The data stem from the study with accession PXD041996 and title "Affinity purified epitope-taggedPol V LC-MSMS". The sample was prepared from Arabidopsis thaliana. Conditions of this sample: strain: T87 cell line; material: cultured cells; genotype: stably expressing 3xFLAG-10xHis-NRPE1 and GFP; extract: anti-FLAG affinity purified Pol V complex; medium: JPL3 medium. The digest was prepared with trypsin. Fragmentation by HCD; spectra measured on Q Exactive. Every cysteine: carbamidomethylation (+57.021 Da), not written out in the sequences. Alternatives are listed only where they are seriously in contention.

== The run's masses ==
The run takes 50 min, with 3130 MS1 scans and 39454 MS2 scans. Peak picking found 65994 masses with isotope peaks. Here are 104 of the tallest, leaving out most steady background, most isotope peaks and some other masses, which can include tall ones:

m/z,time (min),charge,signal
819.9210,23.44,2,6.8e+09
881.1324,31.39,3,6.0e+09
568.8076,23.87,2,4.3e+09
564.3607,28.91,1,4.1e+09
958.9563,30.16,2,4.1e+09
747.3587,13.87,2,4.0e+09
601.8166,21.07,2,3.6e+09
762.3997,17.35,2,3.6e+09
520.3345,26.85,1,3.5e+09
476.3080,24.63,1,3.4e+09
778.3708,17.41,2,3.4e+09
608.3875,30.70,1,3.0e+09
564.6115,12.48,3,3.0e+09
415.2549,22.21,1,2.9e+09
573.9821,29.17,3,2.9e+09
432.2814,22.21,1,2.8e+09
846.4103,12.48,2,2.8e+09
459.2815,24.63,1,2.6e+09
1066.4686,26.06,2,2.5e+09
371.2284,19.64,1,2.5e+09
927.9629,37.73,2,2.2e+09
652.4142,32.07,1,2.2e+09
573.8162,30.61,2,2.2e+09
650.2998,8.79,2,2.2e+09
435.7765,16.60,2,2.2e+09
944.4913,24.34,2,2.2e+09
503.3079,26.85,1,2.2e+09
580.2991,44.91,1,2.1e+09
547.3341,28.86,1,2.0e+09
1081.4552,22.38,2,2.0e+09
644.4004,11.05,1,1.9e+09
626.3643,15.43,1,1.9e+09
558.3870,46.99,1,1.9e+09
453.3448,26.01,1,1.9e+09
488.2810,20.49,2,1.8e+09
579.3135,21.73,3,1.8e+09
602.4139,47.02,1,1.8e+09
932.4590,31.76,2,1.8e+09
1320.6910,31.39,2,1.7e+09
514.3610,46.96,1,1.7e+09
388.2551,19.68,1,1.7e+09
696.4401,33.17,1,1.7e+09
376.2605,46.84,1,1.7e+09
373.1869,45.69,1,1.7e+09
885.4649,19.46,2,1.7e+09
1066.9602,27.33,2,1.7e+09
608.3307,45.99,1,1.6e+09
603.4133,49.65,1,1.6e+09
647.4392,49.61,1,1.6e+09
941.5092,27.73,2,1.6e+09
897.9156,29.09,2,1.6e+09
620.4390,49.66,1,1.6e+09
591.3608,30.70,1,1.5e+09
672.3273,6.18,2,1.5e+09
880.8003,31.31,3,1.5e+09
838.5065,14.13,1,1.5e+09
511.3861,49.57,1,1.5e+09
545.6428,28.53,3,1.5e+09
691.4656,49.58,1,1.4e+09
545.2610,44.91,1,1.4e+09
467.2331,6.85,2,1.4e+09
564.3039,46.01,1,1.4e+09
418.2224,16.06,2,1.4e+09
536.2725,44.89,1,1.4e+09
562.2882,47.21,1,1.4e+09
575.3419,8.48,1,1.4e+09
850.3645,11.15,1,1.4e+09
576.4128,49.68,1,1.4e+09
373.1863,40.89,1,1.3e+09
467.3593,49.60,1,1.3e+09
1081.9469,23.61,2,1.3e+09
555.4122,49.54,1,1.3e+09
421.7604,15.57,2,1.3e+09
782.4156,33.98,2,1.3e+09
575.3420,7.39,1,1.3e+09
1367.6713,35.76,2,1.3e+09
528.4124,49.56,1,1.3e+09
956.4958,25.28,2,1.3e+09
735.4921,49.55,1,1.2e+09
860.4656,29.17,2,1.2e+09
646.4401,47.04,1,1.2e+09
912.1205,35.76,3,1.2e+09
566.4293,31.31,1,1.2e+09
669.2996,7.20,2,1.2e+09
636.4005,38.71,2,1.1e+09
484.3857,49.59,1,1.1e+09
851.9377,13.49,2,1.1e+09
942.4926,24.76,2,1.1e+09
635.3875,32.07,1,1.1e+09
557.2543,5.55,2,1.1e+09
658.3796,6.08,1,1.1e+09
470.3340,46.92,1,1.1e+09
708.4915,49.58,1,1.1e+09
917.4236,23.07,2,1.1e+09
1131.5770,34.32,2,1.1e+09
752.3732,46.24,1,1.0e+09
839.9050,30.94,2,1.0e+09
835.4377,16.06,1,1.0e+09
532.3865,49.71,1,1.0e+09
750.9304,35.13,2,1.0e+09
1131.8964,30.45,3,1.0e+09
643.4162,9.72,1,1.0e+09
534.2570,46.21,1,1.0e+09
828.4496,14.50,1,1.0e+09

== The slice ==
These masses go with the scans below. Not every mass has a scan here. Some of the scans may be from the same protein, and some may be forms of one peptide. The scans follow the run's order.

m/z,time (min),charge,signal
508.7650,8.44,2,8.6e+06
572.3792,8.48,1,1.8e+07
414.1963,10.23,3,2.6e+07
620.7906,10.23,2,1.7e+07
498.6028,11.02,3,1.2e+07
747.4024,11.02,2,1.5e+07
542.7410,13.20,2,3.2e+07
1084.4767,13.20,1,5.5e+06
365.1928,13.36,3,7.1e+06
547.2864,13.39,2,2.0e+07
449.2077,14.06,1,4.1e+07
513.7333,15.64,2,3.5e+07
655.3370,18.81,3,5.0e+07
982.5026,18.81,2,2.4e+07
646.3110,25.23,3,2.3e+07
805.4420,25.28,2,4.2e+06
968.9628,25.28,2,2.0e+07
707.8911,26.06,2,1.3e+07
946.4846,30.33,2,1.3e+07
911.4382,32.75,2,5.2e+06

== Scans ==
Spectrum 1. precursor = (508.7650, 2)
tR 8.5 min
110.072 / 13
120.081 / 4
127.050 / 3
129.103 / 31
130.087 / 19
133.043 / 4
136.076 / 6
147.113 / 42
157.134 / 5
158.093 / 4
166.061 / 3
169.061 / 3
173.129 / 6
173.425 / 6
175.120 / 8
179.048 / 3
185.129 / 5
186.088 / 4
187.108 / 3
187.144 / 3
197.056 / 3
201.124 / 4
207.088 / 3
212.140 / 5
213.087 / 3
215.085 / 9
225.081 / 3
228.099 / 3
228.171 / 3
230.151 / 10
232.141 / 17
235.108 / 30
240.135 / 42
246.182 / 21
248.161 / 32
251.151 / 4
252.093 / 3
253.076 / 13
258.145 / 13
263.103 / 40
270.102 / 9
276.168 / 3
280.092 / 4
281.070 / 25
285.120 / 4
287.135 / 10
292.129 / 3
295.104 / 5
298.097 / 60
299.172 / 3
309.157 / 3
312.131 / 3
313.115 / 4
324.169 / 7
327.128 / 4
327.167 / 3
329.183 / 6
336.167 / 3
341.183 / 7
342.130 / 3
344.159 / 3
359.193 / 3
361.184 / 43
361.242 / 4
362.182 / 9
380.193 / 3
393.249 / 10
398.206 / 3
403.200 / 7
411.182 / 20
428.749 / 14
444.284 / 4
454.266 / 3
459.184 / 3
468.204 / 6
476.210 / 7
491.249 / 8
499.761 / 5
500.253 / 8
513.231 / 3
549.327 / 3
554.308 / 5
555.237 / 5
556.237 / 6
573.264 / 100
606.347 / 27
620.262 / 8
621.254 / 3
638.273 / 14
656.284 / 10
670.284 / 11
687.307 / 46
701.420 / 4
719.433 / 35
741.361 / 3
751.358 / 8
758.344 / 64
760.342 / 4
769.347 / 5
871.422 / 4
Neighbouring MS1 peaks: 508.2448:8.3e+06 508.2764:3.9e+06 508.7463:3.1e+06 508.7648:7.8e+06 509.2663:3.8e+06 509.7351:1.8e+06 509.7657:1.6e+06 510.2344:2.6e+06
Candidates:
- CHLGSTITK 0.99
Peak identities: 147.11: y1 | 248.16: y2 | 361.24: y3 | 549.33: y5 | 606.35: y6 | 719.43: y7 | 428.75: y8²⁺ | 298.10: b2 | 411.18: b3 | 468.20: b4 | 555.24: b5 | 656.28: b6 | 129.10: y1-H2O | 130.09: y1-NH3 | 230.15: y2-H2O | 444.28: y4-H2O | 701.42: y7-H2O | 638.27: b6-H2O | 751.36: b7-H2O | 133.04: a1 | 270.10: a2 | 499.76: precursor-H2O²⁺ | 500.25: precursor-NH3²⁺ | 240.14: LGS-H2O internal | 258.15: LGS internal | 359.19: LGST internal | 110.07: H immonium

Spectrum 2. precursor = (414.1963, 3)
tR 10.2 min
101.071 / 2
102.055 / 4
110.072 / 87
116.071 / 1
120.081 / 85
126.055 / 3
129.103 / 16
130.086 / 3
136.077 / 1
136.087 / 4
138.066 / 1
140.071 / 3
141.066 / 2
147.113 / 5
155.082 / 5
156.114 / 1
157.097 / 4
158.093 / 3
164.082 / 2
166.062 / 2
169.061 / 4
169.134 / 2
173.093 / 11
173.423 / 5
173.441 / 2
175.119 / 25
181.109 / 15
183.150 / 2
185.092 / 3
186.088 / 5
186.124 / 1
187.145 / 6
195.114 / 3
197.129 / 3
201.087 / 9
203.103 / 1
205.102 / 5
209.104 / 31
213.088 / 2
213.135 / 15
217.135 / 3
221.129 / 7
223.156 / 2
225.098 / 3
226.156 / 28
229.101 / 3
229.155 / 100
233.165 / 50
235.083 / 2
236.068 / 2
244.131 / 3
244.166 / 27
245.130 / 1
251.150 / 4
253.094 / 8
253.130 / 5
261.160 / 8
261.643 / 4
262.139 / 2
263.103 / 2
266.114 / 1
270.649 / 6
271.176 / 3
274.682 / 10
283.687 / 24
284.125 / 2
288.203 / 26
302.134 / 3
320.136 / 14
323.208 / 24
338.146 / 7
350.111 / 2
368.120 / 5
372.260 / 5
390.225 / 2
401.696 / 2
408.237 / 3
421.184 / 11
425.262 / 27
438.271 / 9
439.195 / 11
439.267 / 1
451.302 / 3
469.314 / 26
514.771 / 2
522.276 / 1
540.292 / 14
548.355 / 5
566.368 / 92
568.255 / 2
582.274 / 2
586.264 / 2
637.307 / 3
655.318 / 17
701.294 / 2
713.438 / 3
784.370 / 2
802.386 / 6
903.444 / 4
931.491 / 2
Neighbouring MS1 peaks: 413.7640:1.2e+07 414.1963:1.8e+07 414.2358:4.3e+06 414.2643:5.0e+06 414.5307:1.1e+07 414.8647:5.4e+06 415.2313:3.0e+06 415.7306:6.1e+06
Candidates:
- HAETFDDHLR 0.99
Peak identities: 175.12: y1 | 288.20: y2 | 425.26: y3 | 213.14: y3²⁺ | 540.29: y4 | 270.65: y4²⁺ | 655.32: y5 | 802.39: y6 | 401.70: y6²⁺ | 209.10: b2 | 338.15: b3 | 439.20: b4 | 586.26: b5 | 701.29: b6 | 158.09: y1-NH3 | 271.18: y2-NH3 | 408.24: y3-NH3 | 522.28: y4-H2O | 261.64: y4-H2O²⁺ | 262.14: y4-NH3²⁺ | 637.31: y5-H2O | 784.37: y6-H2O | 320.14: b3-H2O | 421.18: b4-H2O | 568.26: b5-H2O | 181.11: a2 | 173.09: AE-CO internal | 201.09: AE internal | 223.16: HL-CO internal | 225.10: DH-CO internal | 251.15: HL internal | 253.09: DH internal | 263.10: FD internal | 284.13: AET-H2O internal | 302.13: AET internal | 368.12: DDH internal | 102.06: E immonium | 110.07: H immonium | 120.08: F immonium

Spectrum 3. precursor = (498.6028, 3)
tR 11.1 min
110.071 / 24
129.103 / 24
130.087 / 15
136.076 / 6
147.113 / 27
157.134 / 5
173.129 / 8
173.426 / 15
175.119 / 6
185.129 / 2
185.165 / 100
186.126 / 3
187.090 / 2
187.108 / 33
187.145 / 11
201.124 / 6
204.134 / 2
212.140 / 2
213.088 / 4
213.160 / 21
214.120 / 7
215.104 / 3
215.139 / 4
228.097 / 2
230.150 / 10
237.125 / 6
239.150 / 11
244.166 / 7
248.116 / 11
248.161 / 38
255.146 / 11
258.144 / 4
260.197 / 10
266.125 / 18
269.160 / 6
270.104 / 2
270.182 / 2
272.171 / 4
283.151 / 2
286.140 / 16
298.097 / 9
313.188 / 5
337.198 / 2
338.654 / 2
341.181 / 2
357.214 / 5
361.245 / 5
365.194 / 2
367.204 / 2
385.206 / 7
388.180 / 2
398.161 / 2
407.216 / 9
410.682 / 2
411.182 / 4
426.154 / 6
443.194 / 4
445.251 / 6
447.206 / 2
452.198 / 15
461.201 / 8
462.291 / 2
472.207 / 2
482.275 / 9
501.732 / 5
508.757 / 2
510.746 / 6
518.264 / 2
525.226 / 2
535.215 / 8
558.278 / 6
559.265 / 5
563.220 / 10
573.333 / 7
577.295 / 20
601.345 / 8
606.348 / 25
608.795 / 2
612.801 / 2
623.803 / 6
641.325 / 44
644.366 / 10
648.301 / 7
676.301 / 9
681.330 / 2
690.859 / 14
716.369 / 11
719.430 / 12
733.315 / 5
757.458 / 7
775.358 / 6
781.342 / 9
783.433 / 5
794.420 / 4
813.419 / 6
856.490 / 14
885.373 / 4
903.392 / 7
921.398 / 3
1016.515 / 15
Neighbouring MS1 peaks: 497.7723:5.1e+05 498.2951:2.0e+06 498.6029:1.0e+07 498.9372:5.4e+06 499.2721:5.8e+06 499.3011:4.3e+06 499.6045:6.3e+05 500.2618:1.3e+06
Relative to scan 1, the neutral mass is about 477.27 Da heavier. Shared peaks include that scan's y1, y2, y3, y6 and y7. Moved by the same mass: scan 1's b2 to 775.36 (b7 here).
Candidates:
- LVGAHCHLGSTITK 0.99
Peak identities: 147.11: y1 | 248.16: y2 | 361.25: y3 | 462.29: y4 | 606.35: y6 | 719.43: y7 | 856.49: y8 | 1016.52: y9 | 508.76: y9²⁺ | 577.30: y10²⁺ | 612.80: y11²⁺ | 641.33: y12²⁺ | 690.86: y13²⁺ | 213.16: b2 | 270.18: b3 | 775.36: b7 | 388.18: b7²⁺ | 129.10: y1-H2O | 130.09: y1-NH3 | 230.15: y2-H2O | 558.28: b11-H2O²⁺ | 185.17: a2 | 187.15: TI-CO internal | 215.14: TI internal | 258.14: LGS internal | 266.13: GAH internal | 270.10: HC-CO internal | 298.10: HC internal | 365.19: VGAH internal | 411.18: CHL internal | 426.15: GAHC internal | 110.07: H immonium

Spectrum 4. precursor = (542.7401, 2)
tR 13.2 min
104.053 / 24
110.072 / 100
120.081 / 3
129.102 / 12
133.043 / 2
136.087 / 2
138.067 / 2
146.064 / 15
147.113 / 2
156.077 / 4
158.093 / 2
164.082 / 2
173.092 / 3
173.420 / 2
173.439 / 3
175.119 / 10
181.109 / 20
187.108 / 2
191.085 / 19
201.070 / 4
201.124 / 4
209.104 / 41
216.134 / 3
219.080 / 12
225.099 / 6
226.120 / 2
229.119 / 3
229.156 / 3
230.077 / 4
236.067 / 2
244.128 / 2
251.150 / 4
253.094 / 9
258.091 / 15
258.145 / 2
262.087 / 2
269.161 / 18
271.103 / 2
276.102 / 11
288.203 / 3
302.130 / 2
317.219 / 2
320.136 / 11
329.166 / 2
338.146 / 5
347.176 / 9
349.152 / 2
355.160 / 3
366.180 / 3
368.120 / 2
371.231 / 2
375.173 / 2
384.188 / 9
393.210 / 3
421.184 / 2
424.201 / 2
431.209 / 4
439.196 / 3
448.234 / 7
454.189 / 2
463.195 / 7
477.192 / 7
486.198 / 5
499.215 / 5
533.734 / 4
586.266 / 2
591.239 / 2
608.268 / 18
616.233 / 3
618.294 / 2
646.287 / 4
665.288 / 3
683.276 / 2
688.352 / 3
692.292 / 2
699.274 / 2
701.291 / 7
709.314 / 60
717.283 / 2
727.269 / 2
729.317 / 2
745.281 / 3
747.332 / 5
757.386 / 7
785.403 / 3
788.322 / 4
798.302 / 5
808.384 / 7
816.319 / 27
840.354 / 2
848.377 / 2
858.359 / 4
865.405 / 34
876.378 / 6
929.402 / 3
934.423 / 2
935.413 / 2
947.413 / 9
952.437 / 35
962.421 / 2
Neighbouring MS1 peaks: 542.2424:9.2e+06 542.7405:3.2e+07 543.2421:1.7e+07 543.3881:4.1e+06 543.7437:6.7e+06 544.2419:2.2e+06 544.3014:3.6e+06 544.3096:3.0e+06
Relative to scan 2, the neutral mass is about 156.10 Da lighter. Recurring here: that scan's b2, b3, b4, b5 and b6. Moved by the same mass: that scan's y3 to 269.16 (y2 here), y4 to 384.19 (y3 here), y5 to 499.22 (y4 here), y6 to 646.29 (y5 here).
Candidates:
- HAETFDDHL 0.99
Peak identities: 269.16: y2 | 384.19: y3 | 499.22: y4 | 646.29: y5 | 747.33: y6 | 876.38: y7 | 947.41: y8 | 209.10: b2 | 338.15: b3 | 439.20: b4 | 586.27: b5 | 701.29: b6 | 816.32: b7 | 477.19: b8²⁺ | 251.15: y2-H2O | 366.18: y3-H2O | 729.32: y6-H2O | 858.36: y7-H2O | 929.40: y8-H2O | 320.14: b3-H2O | 421.18: b4-H2O | 683.28: b6-H2O | 798.30: b7-H2O | 181.11: a2 | 788.32: a7 | 533.73: precursor-H2O²⁺ | 225.10: DH-CO internal | 253.09: DH internal | 368.12: DDH internal | 110.07: H immonium | 120.08: F immonium

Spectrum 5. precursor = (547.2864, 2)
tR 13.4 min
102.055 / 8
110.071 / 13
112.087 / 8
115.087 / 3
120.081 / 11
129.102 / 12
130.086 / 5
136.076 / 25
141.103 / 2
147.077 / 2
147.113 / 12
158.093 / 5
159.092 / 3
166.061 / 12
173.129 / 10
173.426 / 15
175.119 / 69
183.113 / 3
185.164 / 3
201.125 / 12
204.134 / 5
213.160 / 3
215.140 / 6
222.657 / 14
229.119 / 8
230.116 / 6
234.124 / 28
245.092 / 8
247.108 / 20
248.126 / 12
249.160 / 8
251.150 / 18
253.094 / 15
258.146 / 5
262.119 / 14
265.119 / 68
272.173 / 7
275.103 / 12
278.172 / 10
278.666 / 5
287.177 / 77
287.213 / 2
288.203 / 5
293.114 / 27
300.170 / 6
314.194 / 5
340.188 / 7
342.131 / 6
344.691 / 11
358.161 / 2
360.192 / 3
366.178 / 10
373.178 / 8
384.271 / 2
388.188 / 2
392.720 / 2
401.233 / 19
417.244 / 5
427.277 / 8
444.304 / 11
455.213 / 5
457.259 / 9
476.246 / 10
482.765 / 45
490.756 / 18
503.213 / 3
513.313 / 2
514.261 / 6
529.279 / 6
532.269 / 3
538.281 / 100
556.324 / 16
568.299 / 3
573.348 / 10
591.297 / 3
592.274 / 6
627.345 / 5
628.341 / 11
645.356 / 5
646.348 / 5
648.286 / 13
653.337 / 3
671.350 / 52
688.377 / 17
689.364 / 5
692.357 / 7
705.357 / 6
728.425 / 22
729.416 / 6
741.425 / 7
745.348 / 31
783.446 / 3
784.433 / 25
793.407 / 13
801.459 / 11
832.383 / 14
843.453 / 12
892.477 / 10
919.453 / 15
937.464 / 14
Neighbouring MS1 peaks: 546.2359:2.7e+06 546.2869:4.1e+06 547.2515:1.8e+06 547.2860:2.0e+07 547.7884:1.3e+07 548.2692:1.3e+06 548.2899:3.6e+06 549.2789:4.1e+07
Candidates:
- EYIDEIRR 0.99
Peak identities: 175.12: y1 | 444.30: y3 | 573.35: y4 | 287.18: y4²⁺ | 688.38: y5 | 344.69: y5²⁺ | 801.46: y6 | 401.23: y6²⁺ | 482.77: y7²⁺ | 293.11: b2 | 919.45: b7 | 158.09: y1-NH3 | 314.19: y2-NH3 | 427.28: y3-NH3 | 556.32: y4-NH3 | 278.17: y4-H2O²⁺ | 278.67: y4-NH3²⁺ | 671.35: y5-NH3 | 783.45: y6-H2O | 784.43: y6-NH3 | 392.72: y6-NH3²⁺ | 275.10: b2-H2O | 388.19: b3-H2O | 503.21: b4-H2O | 745.35: b6-H2O | 102.06: a1 | 265.12: a2 | 538.28: precursor-H2O²⁺ | 201.13: ID-CO internal | 229.12: ID internal | 358.16: IDE internal | 514.26: DEIR internal | 112.09: R-NH3 immonium | 136.08: Y immonium

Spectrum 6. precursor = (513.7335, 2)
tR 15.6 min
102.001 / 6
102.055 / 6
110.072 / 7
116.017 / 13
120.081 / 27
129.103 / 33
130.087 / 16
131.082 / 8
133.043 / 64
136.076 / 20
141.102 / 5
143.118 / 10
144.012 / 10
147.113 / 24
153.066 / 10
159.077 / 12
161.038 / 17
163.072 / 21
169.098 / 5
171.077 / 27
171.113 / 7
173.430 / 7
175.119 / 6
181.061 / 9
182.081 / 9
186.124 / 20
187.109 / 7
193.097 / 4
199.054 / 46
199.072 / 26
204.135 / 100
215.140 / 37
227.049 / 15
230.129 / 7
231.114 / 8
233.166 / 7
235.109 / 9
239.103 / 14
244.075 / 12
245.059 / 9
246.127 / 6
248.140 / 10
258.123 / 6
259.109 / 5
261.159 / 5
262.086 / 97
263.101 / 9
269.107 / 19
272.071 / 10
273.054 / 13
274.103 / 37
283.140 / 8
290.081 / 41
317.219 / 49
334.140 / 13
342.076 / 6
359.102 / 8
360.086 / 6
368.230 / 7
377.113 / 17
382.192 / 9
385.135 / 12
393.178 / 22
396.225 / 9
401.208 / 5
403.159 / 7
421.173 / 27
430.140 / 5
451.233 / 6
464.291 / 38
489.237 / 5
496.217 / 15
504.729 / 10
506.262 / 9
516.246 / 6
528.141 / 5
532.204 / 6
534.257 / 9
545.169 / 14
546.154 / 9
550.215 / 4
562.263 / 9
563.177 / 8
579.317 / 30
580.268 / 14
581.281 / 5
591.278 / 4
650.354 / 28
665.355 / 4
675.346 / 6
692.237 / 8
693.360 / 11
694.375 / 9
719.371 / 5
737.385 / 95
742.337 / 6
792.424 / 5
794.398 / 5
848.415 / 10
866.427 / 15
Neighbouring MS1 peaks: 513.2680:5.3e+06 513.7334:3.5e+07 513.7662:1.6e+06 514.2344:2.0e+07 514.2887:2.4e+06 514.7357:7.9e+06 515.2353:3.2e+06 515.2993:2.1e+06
Candidates:
- CESADFLGK 0.99
Peak identities: 147.11: y1 | 204.14: y2 | 317.22: y3 | 464.29: y4 | 579.32: y5 | 650.35: y6 | 737.39: y7 | 866.43: y8 | 290.08: b2 | 377.11: b3 | 563.18: b5 | 129.10: y1-H2O | 130.09: y1-NH3 | 186.12: y2-H2O | 187.11: y2-NH3 | 719.37: y7-H2O | 848.42: y8-H2O | 272.07: b2-H2O | 359.10: b3-H2O | 430.14: b4-H2O | 545.17: b5-H2O | 692.24: b6-H2O | 133.04: a1 | 262.09: a2 | 504.73: precursor-H2O²⁺ | 131.08: SA-CO internal | 143.12: LG-CO internal | 159.08: SA internal | 171.11: LG internal | 233.17: FL-CO internal | 235.11: DF-CO internal | 261.16: FL internal | 263.10: DF internal | 274.10: SAD internal | 334.14: ADF internal | 421.17: SADF internal | 102.06: E immonium | 120.08: F immonium

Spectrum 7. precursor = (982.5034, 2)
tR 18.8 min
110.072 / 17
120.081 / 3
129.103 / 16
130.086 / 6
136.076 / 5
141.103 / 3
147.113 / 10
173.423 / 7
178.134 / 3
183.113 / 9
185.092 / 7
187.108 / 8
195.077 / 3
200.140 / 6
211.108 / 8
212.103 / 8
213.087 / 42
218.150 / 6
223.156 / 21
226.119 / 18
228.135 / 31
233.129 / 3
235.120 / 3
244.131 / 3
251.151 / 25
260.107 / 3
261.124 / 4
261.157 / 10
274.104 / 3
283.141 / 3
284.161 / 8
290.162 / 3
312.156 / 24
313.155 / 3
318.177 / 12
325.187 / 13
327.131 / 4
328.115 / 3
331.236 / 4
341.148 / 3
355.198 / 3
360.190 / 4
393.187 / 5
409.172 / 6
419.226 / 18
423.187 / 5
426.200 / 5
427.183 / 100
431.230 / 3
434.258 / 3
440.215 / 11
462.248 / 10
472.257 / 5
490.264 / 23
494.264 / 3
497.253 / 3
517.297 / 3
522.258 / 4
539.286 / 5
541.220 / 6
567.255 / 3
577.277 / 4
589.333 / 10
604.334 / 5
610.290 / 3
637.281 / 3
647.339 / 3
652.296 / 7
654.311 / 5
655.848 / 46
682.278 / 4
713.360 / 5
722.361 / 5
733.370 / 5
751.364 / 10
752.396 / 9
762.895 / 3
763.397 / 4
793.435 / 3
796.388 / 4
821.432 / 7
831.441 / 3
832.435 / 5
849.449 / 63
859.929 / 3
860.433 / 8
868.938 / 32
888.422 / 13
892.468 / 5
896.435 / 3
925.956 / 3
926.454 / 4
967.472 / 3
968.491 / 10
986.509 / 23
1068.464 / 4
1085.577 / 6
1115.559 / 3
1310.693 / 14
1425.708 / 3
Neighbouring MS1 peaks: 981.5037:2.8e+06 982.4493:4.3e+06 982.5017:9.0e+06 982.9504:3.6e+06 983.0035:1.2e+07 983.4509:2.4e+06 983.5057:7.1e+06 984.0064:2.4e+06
Candidates:
- INPDVDPQVHPYVATGNK 0.99
Peak identities: 147.11: y1 | 261.16: y2 | 318.18: y3 | 419.23: y4 | 490.26: y5 | 589.33: y6 | 752.40: y7 | 849.45: y8 | 986.51: y9 | 1085.58: y10 | 1310.69: y12 | 655.85: y12²⁺ | 1425.71: y13 | 713.36: y13²⁺ | 762.90: y14²⁺ | 868.94: y16²⁺ | 925.96: y17²⁺ | 228.14: b2 | 325.19: b3 | 440.22: b4 | 539.29: b5 | 654.31: b6 | 751.36: b7 | 1115.56: b10 | 129.10: y1-H2O | 130.09: y1-NH3 | 244.13: y2-NH3 | 472.26: y5-H2O | 831.44: y8-H2O | 968.49: y9-H2O | 647.34: y12-NH3²⁺ | 859.93: y16-H2O²⁺ | 211.11: b2-NH3 | 423.19: b4-NH3 | 522.26: b5-NH3 | 637.28: b6-NH3 | 200.14: a2 | 185.09: PD-CO internal | 212.10: NP internal | 213.09: PD internal | 226.12: PQ internal | 233.13: PY-CO internal | 235.12: HP internal | 261.12: PY internal | 312.16: PDV internal | 327.13: NPD internal | 341.15: DPQ internal | 360.19: PYV internal | 426.20: NPDV internal | 427.18: PDVD internal | 431.23: PYVA internal | 462.25: PQVH internal | 497.25: VHPY internal | 652.30: PDVDPQ internal | 722.36: PQVHPY internal | 110.07: H immonium | 136.08: Y immonium | 763.40: y14²⁺ M+1 | 926.45: y17²⁺ M+1

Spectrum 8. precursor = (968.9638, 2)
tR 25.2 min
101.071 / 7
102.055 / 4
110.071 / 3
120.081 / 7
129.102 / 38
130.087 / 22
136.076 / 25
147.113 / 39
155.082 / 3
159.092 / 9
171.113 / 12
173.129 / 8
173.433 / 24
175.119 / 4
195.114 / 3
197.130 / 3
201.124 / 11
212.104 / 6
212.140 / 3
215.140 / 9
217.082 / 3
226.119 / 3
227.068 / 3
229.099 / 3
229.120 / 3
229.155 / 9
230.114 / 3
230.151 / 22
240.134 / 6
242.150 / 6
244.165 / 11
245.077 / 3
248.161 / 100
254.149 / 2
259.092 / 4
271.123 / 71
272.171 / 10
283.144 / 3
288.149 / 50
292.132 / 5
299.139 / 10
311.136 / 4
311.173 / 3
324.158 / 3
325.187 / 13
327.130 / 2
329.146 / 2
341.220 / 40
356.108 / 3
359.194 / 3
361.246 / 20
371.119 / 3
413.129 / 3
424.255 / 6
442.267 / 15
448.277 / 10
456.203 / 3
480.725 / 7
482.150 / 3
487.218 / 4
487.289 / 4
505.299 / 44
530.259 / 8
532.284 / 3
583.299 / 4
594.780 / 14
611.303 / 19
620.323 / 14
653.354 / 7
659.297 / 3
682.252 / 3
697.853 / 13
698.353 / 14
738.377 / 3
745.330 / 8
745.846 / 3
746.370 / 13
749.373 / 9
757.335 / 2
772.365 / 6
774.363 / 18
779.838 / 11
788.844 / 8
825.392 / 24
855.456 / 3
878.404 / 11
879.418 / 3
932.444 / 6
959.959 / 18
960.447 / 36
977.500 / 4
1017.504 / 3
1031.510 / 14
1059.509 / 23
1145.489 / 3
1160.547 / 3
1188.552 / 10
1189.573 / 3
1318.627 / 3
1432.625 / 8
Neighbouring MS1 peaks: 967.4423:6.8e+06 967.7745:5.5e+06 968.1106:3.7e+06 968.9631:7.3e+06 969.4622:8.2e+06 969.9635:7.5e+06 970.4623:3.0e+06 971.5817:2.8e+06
Candidates:
- MRPPEYWVEEDGSITK 0.99
Peak identities: 147.11: y1 | 248.16: y2 | 361.25: y3 | 448.28: y4 | 505.30: y5 | 620.32: y6 | 749.37: y7 | 878.40: y8 | 825.39: y14²⁺ | 288.15: b2 | 611.30: b5 | 774.36: b6 | 960.45: b7 | 1059.51: b8 | 530.26: b8²⁺ | 1188.55: b9 | 594.78: b9²⁺ | 659.30: b10²⁺ | 1432.63: b11 | 745.33: b12²⁺ | 788.84: b13²⁺ | 129.10: y1-H2O | 130.09: y1-NH3 | 230.15: y2-H2O | 487.29: y5-H2O | 271.12: b2-NH3 | 757.34: b6-NH3 | 779.84: b13-H2O²⁺ | 746.37: a6 | 932.44: a7 | 1031.51: a8 | 959.96: precursor-H2O²⁺ | 173.13: SI-CO internal | 195.11: PP internal | 197.13: IT-H2O internal | 201.12: SI internal | 215.14: IT internal | 217.08: ED-CO internal | 227.07: ED-H2O internal | 229.12: VE internal | 245.08: ED internal | 259.09: EE internal | 324.16: PPE internal | 359.19: GSIT internal | 487.22: PPEY internal | 772.37: PPEYWV internal | 102.06: E immonium | 136.08: Y immonium | 159.09: W immonium

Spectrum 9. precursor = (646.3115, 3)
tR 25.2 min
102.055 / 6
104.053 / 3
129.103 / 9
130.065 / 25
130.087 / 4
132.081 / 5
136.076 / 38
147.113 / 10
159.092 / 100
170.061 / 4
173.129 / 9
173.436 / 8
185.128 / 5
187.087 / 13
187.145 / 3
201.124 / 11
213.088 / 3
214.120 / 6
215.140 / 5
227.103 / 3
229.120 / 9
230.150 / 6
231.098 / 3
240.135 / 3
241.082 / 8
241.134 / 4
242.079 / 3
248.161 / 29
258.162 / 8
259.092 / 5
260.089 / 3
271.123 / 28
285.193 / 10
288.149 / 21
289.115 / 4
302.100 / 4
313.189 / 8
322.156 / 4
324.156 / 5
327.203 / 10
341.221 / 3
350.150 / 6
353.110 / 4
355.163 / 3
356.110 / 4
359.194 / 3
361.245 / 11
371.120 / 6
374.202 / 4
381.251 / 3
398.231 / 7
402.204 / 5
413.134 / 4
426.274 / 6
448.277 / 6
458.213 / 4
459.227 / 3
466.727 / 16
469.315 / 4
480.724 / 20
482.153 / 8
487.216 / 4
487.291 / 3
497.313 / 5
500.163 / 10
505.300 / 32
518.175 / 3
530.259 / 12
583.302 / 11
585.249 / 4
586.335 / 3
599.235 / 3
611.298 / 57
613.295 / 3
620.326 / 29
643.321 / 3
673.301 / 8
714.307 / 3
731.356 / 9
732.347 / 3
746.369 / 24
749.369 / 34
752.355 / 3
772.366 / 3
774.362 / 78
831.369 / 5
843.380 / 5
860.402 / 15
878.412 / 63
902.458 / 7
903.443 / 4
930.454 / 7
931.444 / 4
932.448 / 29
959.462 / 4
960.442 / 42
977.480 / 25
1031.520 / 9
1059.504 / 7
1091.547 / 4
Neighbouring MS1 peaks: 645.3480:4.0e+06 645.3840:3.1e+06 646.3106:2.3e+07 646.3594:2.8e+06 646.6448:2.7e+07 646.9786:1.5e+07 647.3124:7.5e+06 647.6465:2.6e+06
The same neutral mass as scan 8, at another charge and at about the same time. Recurring here: that scan's y1, y2, y3, y4, y5, y6, y7 and y8.
Candidates:
- MRPPEYWVEEDGSITK 0.99
Peak identities: 147.11: y1 | 248.16: y2 | 361.25: y3 | 448.28: y4 | 505.30: y5 | 620.33: y6 | 749.37: y7 | 878.41: y8 | 977.48: y9 | 903.44: y15²⁺ | 288.15: b2 | 611.30: b5 | 774.36: b6 | 960.44: b7 | 480.72: b7²⁺ | 1059.50: b8 | 530.26: b8²⁺ | 129.10: y1-H2O | 130.09: y1-NH3 | 230.15: y2-H2O | 487.29: y5-H2O | 731.36: y7-H2O | 732.35: y7-NH3 | 860.40: y8-H2O | 959.46: y9-H2O | 271.12: b2-NH3 | 583.30: a5 | 746.37: a6 | 932.45: a7 | 1031.52: a8 | 173.13: SI-CO internal | 187.15: IT-CO internal | 201.12: SI internal | 215.14: IT internal | 227.10: PE internal | 229.12: VE internal | 231.10: EE-CO internal | 241.08: EE-H2O internal | 242.08: DGS-H2O internal | 259.09: EE internal | 260.09: DGS internal | 302.10: EDG internal | 322.16: YW-CO internal | 324.16: PPE internal | 350.15: YW internal | 359.19: GSIT internal | 487.22: PPEY internal | 673.30: PPEYW internal | 772.37: PPEYWV internal | 102.06: E immonium | 104.05: M immonium | 136.08: Y immonium | 159.09: W immonium

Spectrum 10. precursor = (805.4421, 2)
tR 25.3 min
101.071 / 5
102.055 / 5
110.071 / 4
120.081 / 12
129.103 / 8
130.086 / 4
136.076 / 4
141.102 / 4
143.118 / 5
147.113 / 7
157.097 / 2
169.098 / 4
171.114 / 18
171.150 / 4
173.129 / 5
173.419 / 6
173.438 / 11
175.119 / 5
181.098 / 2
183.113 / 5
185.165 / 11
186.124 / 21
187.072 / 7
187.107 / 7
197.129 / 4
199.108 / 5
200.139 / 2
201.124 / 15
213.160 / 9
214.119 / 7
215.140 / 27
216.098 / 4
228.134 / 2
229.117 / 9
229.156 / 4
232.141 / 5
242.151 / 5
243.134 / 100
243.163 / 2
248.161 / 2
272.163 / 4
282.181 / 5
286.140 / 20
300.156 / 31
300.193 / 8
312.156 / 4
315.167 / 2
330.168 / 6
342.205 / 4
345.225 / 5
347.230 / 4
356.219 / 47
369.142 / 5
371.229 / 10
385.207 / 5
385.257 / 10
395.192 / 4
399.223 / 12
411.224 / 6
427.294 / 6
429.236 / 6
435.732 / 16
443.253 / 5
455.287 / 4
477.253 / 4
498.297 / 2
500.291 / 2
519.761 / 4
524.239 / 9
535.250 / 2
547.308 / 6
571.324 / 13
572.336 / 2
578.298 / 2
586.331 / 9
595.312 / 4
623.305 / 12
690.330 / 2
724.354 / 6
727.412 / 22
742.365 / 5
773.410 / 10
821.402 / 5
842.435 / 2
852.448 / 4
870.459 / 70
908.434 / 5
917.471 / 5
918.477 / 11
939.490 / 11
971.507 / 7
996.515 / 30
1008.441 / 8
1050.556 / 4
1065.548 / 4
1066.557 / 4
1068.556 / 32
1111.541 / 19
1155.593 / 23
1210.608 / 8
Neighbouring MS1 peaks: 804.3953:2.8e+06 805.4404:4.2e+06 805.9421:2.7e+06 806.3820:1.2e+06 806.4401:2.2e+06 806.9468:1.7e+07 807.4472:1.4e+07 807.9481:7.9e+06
Candidates:
- IELVSPTPPEAEVTK 0.99
Peak identities: 147.11: y1 | 248.16: y2 | 347.23: y3 | 547.31: y5 | 773.41: y7 | 870.46: y8 | 435.73: y8²⁺ | 971.51: y9 | 1068.56: y10 | 1155.59: y11 | 578.30: y11²⁺ | 243.13: b2 | 356.22: b3 | 455.29: b4 | 129.10: y1-H2O | 130.09: y1-NH3 | 852.45: y8-H2O | 477.25: y9-H2O²⁺ | 1050.56: y10-H2O | 215.14: a2 | 427.29: a4 | 282.18: LVS-H2O internal | 286.14: SPT internal | 300.16: AEV internal | 300.19: LVS internal | 312.16: EVT-H2O internal | 330.17: EVT internal | 342.21: ELV internal | 385.21: VSPT internal | 395.19: PPEA internal | 429.24: ELVS internal | 524.24: PPEAE internal | 623.31: PPEAEV internal | 102.06: E immonium

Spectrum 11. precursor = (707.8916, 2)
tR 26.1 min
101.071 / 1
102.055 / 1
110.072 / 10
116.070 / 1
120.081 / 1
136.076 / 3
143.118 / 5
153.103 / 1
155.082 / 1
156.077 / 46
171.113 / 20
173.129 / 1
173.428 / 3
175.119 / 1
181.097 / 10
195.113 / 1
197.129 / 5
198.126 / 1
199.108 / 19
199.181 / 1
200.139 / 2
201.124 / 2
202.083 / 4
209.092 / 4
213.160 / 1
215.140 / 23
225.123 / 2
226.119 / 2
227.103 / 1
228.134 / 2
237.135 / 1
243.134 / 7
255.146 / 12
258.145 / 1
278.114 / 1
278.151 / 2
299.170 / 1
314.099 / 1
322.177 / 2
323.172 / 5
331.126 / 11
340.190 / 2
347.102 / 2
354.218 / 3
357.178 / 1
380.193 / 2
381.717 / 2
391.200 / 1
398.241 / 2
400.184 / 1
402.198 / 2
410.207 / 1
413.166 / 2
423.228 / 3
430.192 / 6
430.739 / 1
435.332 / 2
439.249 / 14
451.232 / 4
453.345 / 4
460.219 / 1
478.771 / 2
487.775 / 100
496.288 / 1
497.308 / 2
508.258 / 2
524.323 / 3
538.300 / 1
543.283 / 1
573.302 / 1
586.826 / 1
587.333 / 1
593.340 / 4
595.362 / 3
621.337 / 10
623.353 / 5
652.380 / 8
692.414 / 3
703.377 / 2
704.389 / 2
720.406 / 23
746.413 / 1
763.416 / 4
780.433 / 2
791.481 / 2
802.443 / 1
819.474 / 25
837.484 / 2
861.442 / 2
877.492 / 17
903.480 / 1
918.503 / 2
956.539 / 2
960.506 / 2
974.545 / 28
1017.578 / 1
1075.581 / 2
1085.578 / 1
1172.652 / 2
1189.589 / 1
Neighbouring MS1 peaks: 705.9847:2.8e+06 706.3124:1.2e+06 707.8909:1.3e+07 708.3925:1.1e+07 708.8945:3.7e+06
Candidates:
- ELPTPPQGAGLVVH 0.99
Peak identities: 156.08: y1 | 255.15: y2 | 354.22: y3 | 524.32: y5 | 595.36: y6 | 652.38: y7 | 780.43: y8 | 877.49: y9 | 439.25: y9²⁺ | 974.55: y10 | 487.78: y10²⁺ | 538.30: y11²⁺ | 1172.65: y12 | 586.83: y12²⁺ | 243.13: b2 | 340.19: b3 | 237.14: y2-H2O | 763.42: y8-NH3 | 430.74: y9-NH3²⁺ | 225.12: b2-H2O | 322.18: b3-H2O | 423.23: b4-H2O | 102.06: a1 | 215.14: a2 | 143.12: GL-CO internal | 171.11: GL internal | 181.10: PT-H2O internal | 195.11: PP internal | 198.13: PQ-CO internal | 199.11: PT internal | 213.16: LV internal | 226.12: PQ internal | 299.17: GAGL internal | 323.17: PPQ internal | 380.19: PPQG internal | 451.23: PPQGA internal | 101.07: Q immonium | 110.07: H immonium | 587.33: y12²⁺ M+1

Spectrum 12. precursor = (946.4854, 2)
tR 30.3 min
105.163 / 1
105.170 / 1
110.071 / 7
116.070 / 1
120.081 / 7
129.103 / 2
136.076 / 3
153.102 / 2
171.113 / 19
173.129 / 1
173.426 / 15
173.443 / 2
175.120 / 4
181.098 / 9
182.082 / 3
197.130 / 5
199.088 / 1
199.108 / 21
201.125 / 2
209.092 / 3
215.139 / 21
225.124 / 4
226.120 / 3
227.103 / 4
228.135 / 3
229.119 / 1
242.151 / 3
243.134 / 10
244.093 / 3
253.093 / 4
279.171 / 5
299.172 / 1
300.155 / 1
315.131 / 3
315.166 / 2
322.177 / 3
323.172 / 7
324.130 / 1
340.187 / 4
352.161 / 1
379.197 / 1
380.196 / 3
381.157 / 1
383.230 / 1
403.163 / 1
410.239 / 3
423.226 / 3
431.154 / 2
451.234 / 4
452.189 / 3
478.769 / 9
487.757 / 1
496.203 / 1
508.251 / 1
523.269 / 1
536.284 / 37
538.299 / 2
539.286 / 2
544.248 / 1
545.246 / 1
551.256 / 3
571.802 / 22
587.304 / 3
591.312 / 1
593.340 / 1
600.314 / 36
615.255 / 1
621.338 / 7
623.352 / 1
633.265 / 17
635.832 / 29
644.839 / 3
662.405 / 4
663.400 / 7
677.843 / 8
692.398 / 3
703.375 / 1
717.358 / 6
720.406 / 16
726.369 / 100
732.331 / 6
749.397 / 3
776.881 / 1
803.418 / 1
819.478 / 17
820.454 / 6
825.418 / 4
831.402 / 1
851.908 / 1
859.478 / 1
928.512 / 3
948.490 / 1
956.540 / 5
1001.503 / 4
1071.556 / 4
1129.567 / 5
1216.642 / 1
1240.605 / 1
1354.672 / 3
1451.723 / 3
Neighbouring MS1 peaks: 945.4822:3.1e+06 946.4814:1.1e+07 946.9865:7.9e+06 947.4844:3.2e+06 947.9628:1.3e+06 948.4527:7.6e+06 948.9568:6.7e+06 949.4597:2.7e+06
Compared with scan 11, this peptide measures about 477.19 Da heavier. The peaks in common include scan 11's b2 and b3. Moved by the same mass: that scan's y1 to 633.27 (y6 here), y2 to 732.33 (y7 here), y3 to 831.40 (y8 here), y5 to 1001.50 (y10 here), y7 to 1129.57 (y12 here).
Candidates:
- ELPTPPQGAGLVVHDAGAY 0.99
Peak identities: 182.08: y1 | 496.20: y5 | 633.27: y6 | 732.33: y7 | 831.40: y8 | 1001.50: y10 | 1129.57: y12 | 1354.67: y14 | 677.84: y14²⁺ | 1451.72: y15 | 726.37: y15²⁺ | 825.42: y17²⁺ | 243.13: b2 | 340.19: b3 | 948.49: b10 | 615.26: y6-H2O | 1240.61: y13-NH3 | 717.36: y15-H2O²⁺ | 225.12: b2-H2O | 322.18: b3-H2O | 423.23: b4-H2O | 215.14: a2 | 242.15: AGL internal | 244.09: DAG internal | 299.17: GAGL internal | 315.13: DAGA internal | 323.17: PPQ internal | 324.13: HDA internal | 352.16: VHD internal | 380.20: PPQG internal | 451.23: VVHD internal | 508.25: PPQGAG internal | 110.07: H immonium | 136.08: Y immonium

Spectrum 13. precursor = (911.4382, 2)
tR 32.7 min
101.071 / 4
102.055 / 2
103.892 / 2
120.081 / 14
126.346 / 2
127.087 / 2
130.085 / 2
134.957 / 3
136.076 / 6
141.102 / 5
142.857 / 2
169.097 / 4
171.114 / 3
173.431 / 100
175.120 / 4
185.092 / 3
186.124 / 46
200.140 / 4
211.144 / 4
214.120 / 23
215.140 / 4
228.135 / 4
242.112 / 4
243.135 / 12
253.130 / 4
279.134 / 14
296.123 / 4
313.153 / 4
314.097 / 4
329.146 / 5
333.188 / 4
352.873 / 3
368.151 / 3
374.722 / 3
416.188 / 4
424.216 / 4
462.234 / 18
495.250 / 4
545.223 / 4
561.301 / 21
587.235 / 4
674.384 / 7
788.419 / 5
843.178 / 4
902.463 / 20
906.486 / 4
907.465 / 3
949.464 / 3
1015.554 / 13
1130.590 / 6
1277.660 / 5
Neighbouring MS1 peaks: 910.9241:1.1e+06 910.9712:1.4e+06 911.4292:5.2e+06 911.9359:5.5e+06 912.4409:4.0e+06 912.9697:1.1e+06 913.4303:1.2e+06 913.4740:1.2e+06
Candidates:
- NVDSEFDLNNIVEASR 0.99
Peak identities: 175.12: y1 | 333.19: y3 | 462.23: y4 | 561.30: y5 | 674.38: y6 | 788.42: y7 | 902.46: y8 | 1015.55: y9 | 1130.59: y10 | 1277.66: y11 | 214.12: b2 | 329.15: b3 | 545.22: b5 | 186.12: a2 | 200.14: LN-CO internal | 228.14: LN internal | 102.06: E immonium | 120.08: F immonium

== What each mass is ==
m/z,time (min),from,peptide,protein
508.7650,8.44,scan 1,CHLGSTITK,LYSA2 (or a close relative)
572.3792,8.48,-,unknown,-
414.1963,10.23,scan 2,HAETFDDHLR,LYSA2 (or a close relative)
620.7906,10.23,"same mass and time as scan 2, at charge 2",HAETFDDHLR,LYSA2 (or a close relative)
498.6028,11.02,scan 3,LVGAHCHLGSTITK,LYSA2 (or a close relative)
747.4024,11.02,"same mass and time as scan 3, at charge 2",LVGAHCHLGSTITK,LYSA2 (or a close relative)
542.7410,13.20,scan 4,HAETFDDHL,LYSA2 (or a close relative)
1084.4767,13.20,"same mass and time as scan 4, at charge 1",HAETFDDHL,LYSA2 (or a close relative)
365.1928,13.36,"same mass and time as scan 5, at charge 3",EYIDEIRR,LYSA2 (or a close relative)
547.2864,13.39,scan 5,EYIDEIRR,LYSA2 (or a close relative)
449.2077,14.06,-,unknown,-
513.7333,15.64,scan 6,CESADFLGK,LYSA2 (or a close relative)
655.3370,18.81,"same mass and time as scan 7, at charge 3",INPDVDPQVHPYVATGNK,LYSA2 (or a close relative)
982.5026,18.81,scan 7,INPDVDPQVHPYVATGNK,LYSA2 (or a close relative)
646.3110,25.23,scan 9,MRPPEYWVEEDGSITK,LYSA2 (or a close relative)
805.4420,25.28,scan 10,IELVSPTPPEAEVTK,LYSA2
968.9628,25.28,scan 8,MRPPEYWVEEDGSITK,LYSA2 (or a close relative)
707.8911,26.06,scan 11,ELPTPPQGAGLVVH,LYSA2 (or a close relative)
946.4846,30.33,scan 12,ELPTPPQGAGLVVHDAGAY,LYSA2 (or a close relative)
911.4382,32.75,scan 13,NVDSEFDLNNIVEASR,LYSA2 (or a close relative)

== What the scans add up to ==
- Scans 1, 2, 3, 4, 5, 6, 7, 8, 9, 10, 11, 12 and 13: 12 peptides of Diaminopimelate decarboxylase 2, chloroplastic (LYSA2, Q94A94). These scans cover residues 192-207, 219-236, 263-276, 289-296, 394-408, 416-424, 427-445, 457-472 and 475-484 of its 489 residues. 11 of the peptides could also come from a close relative.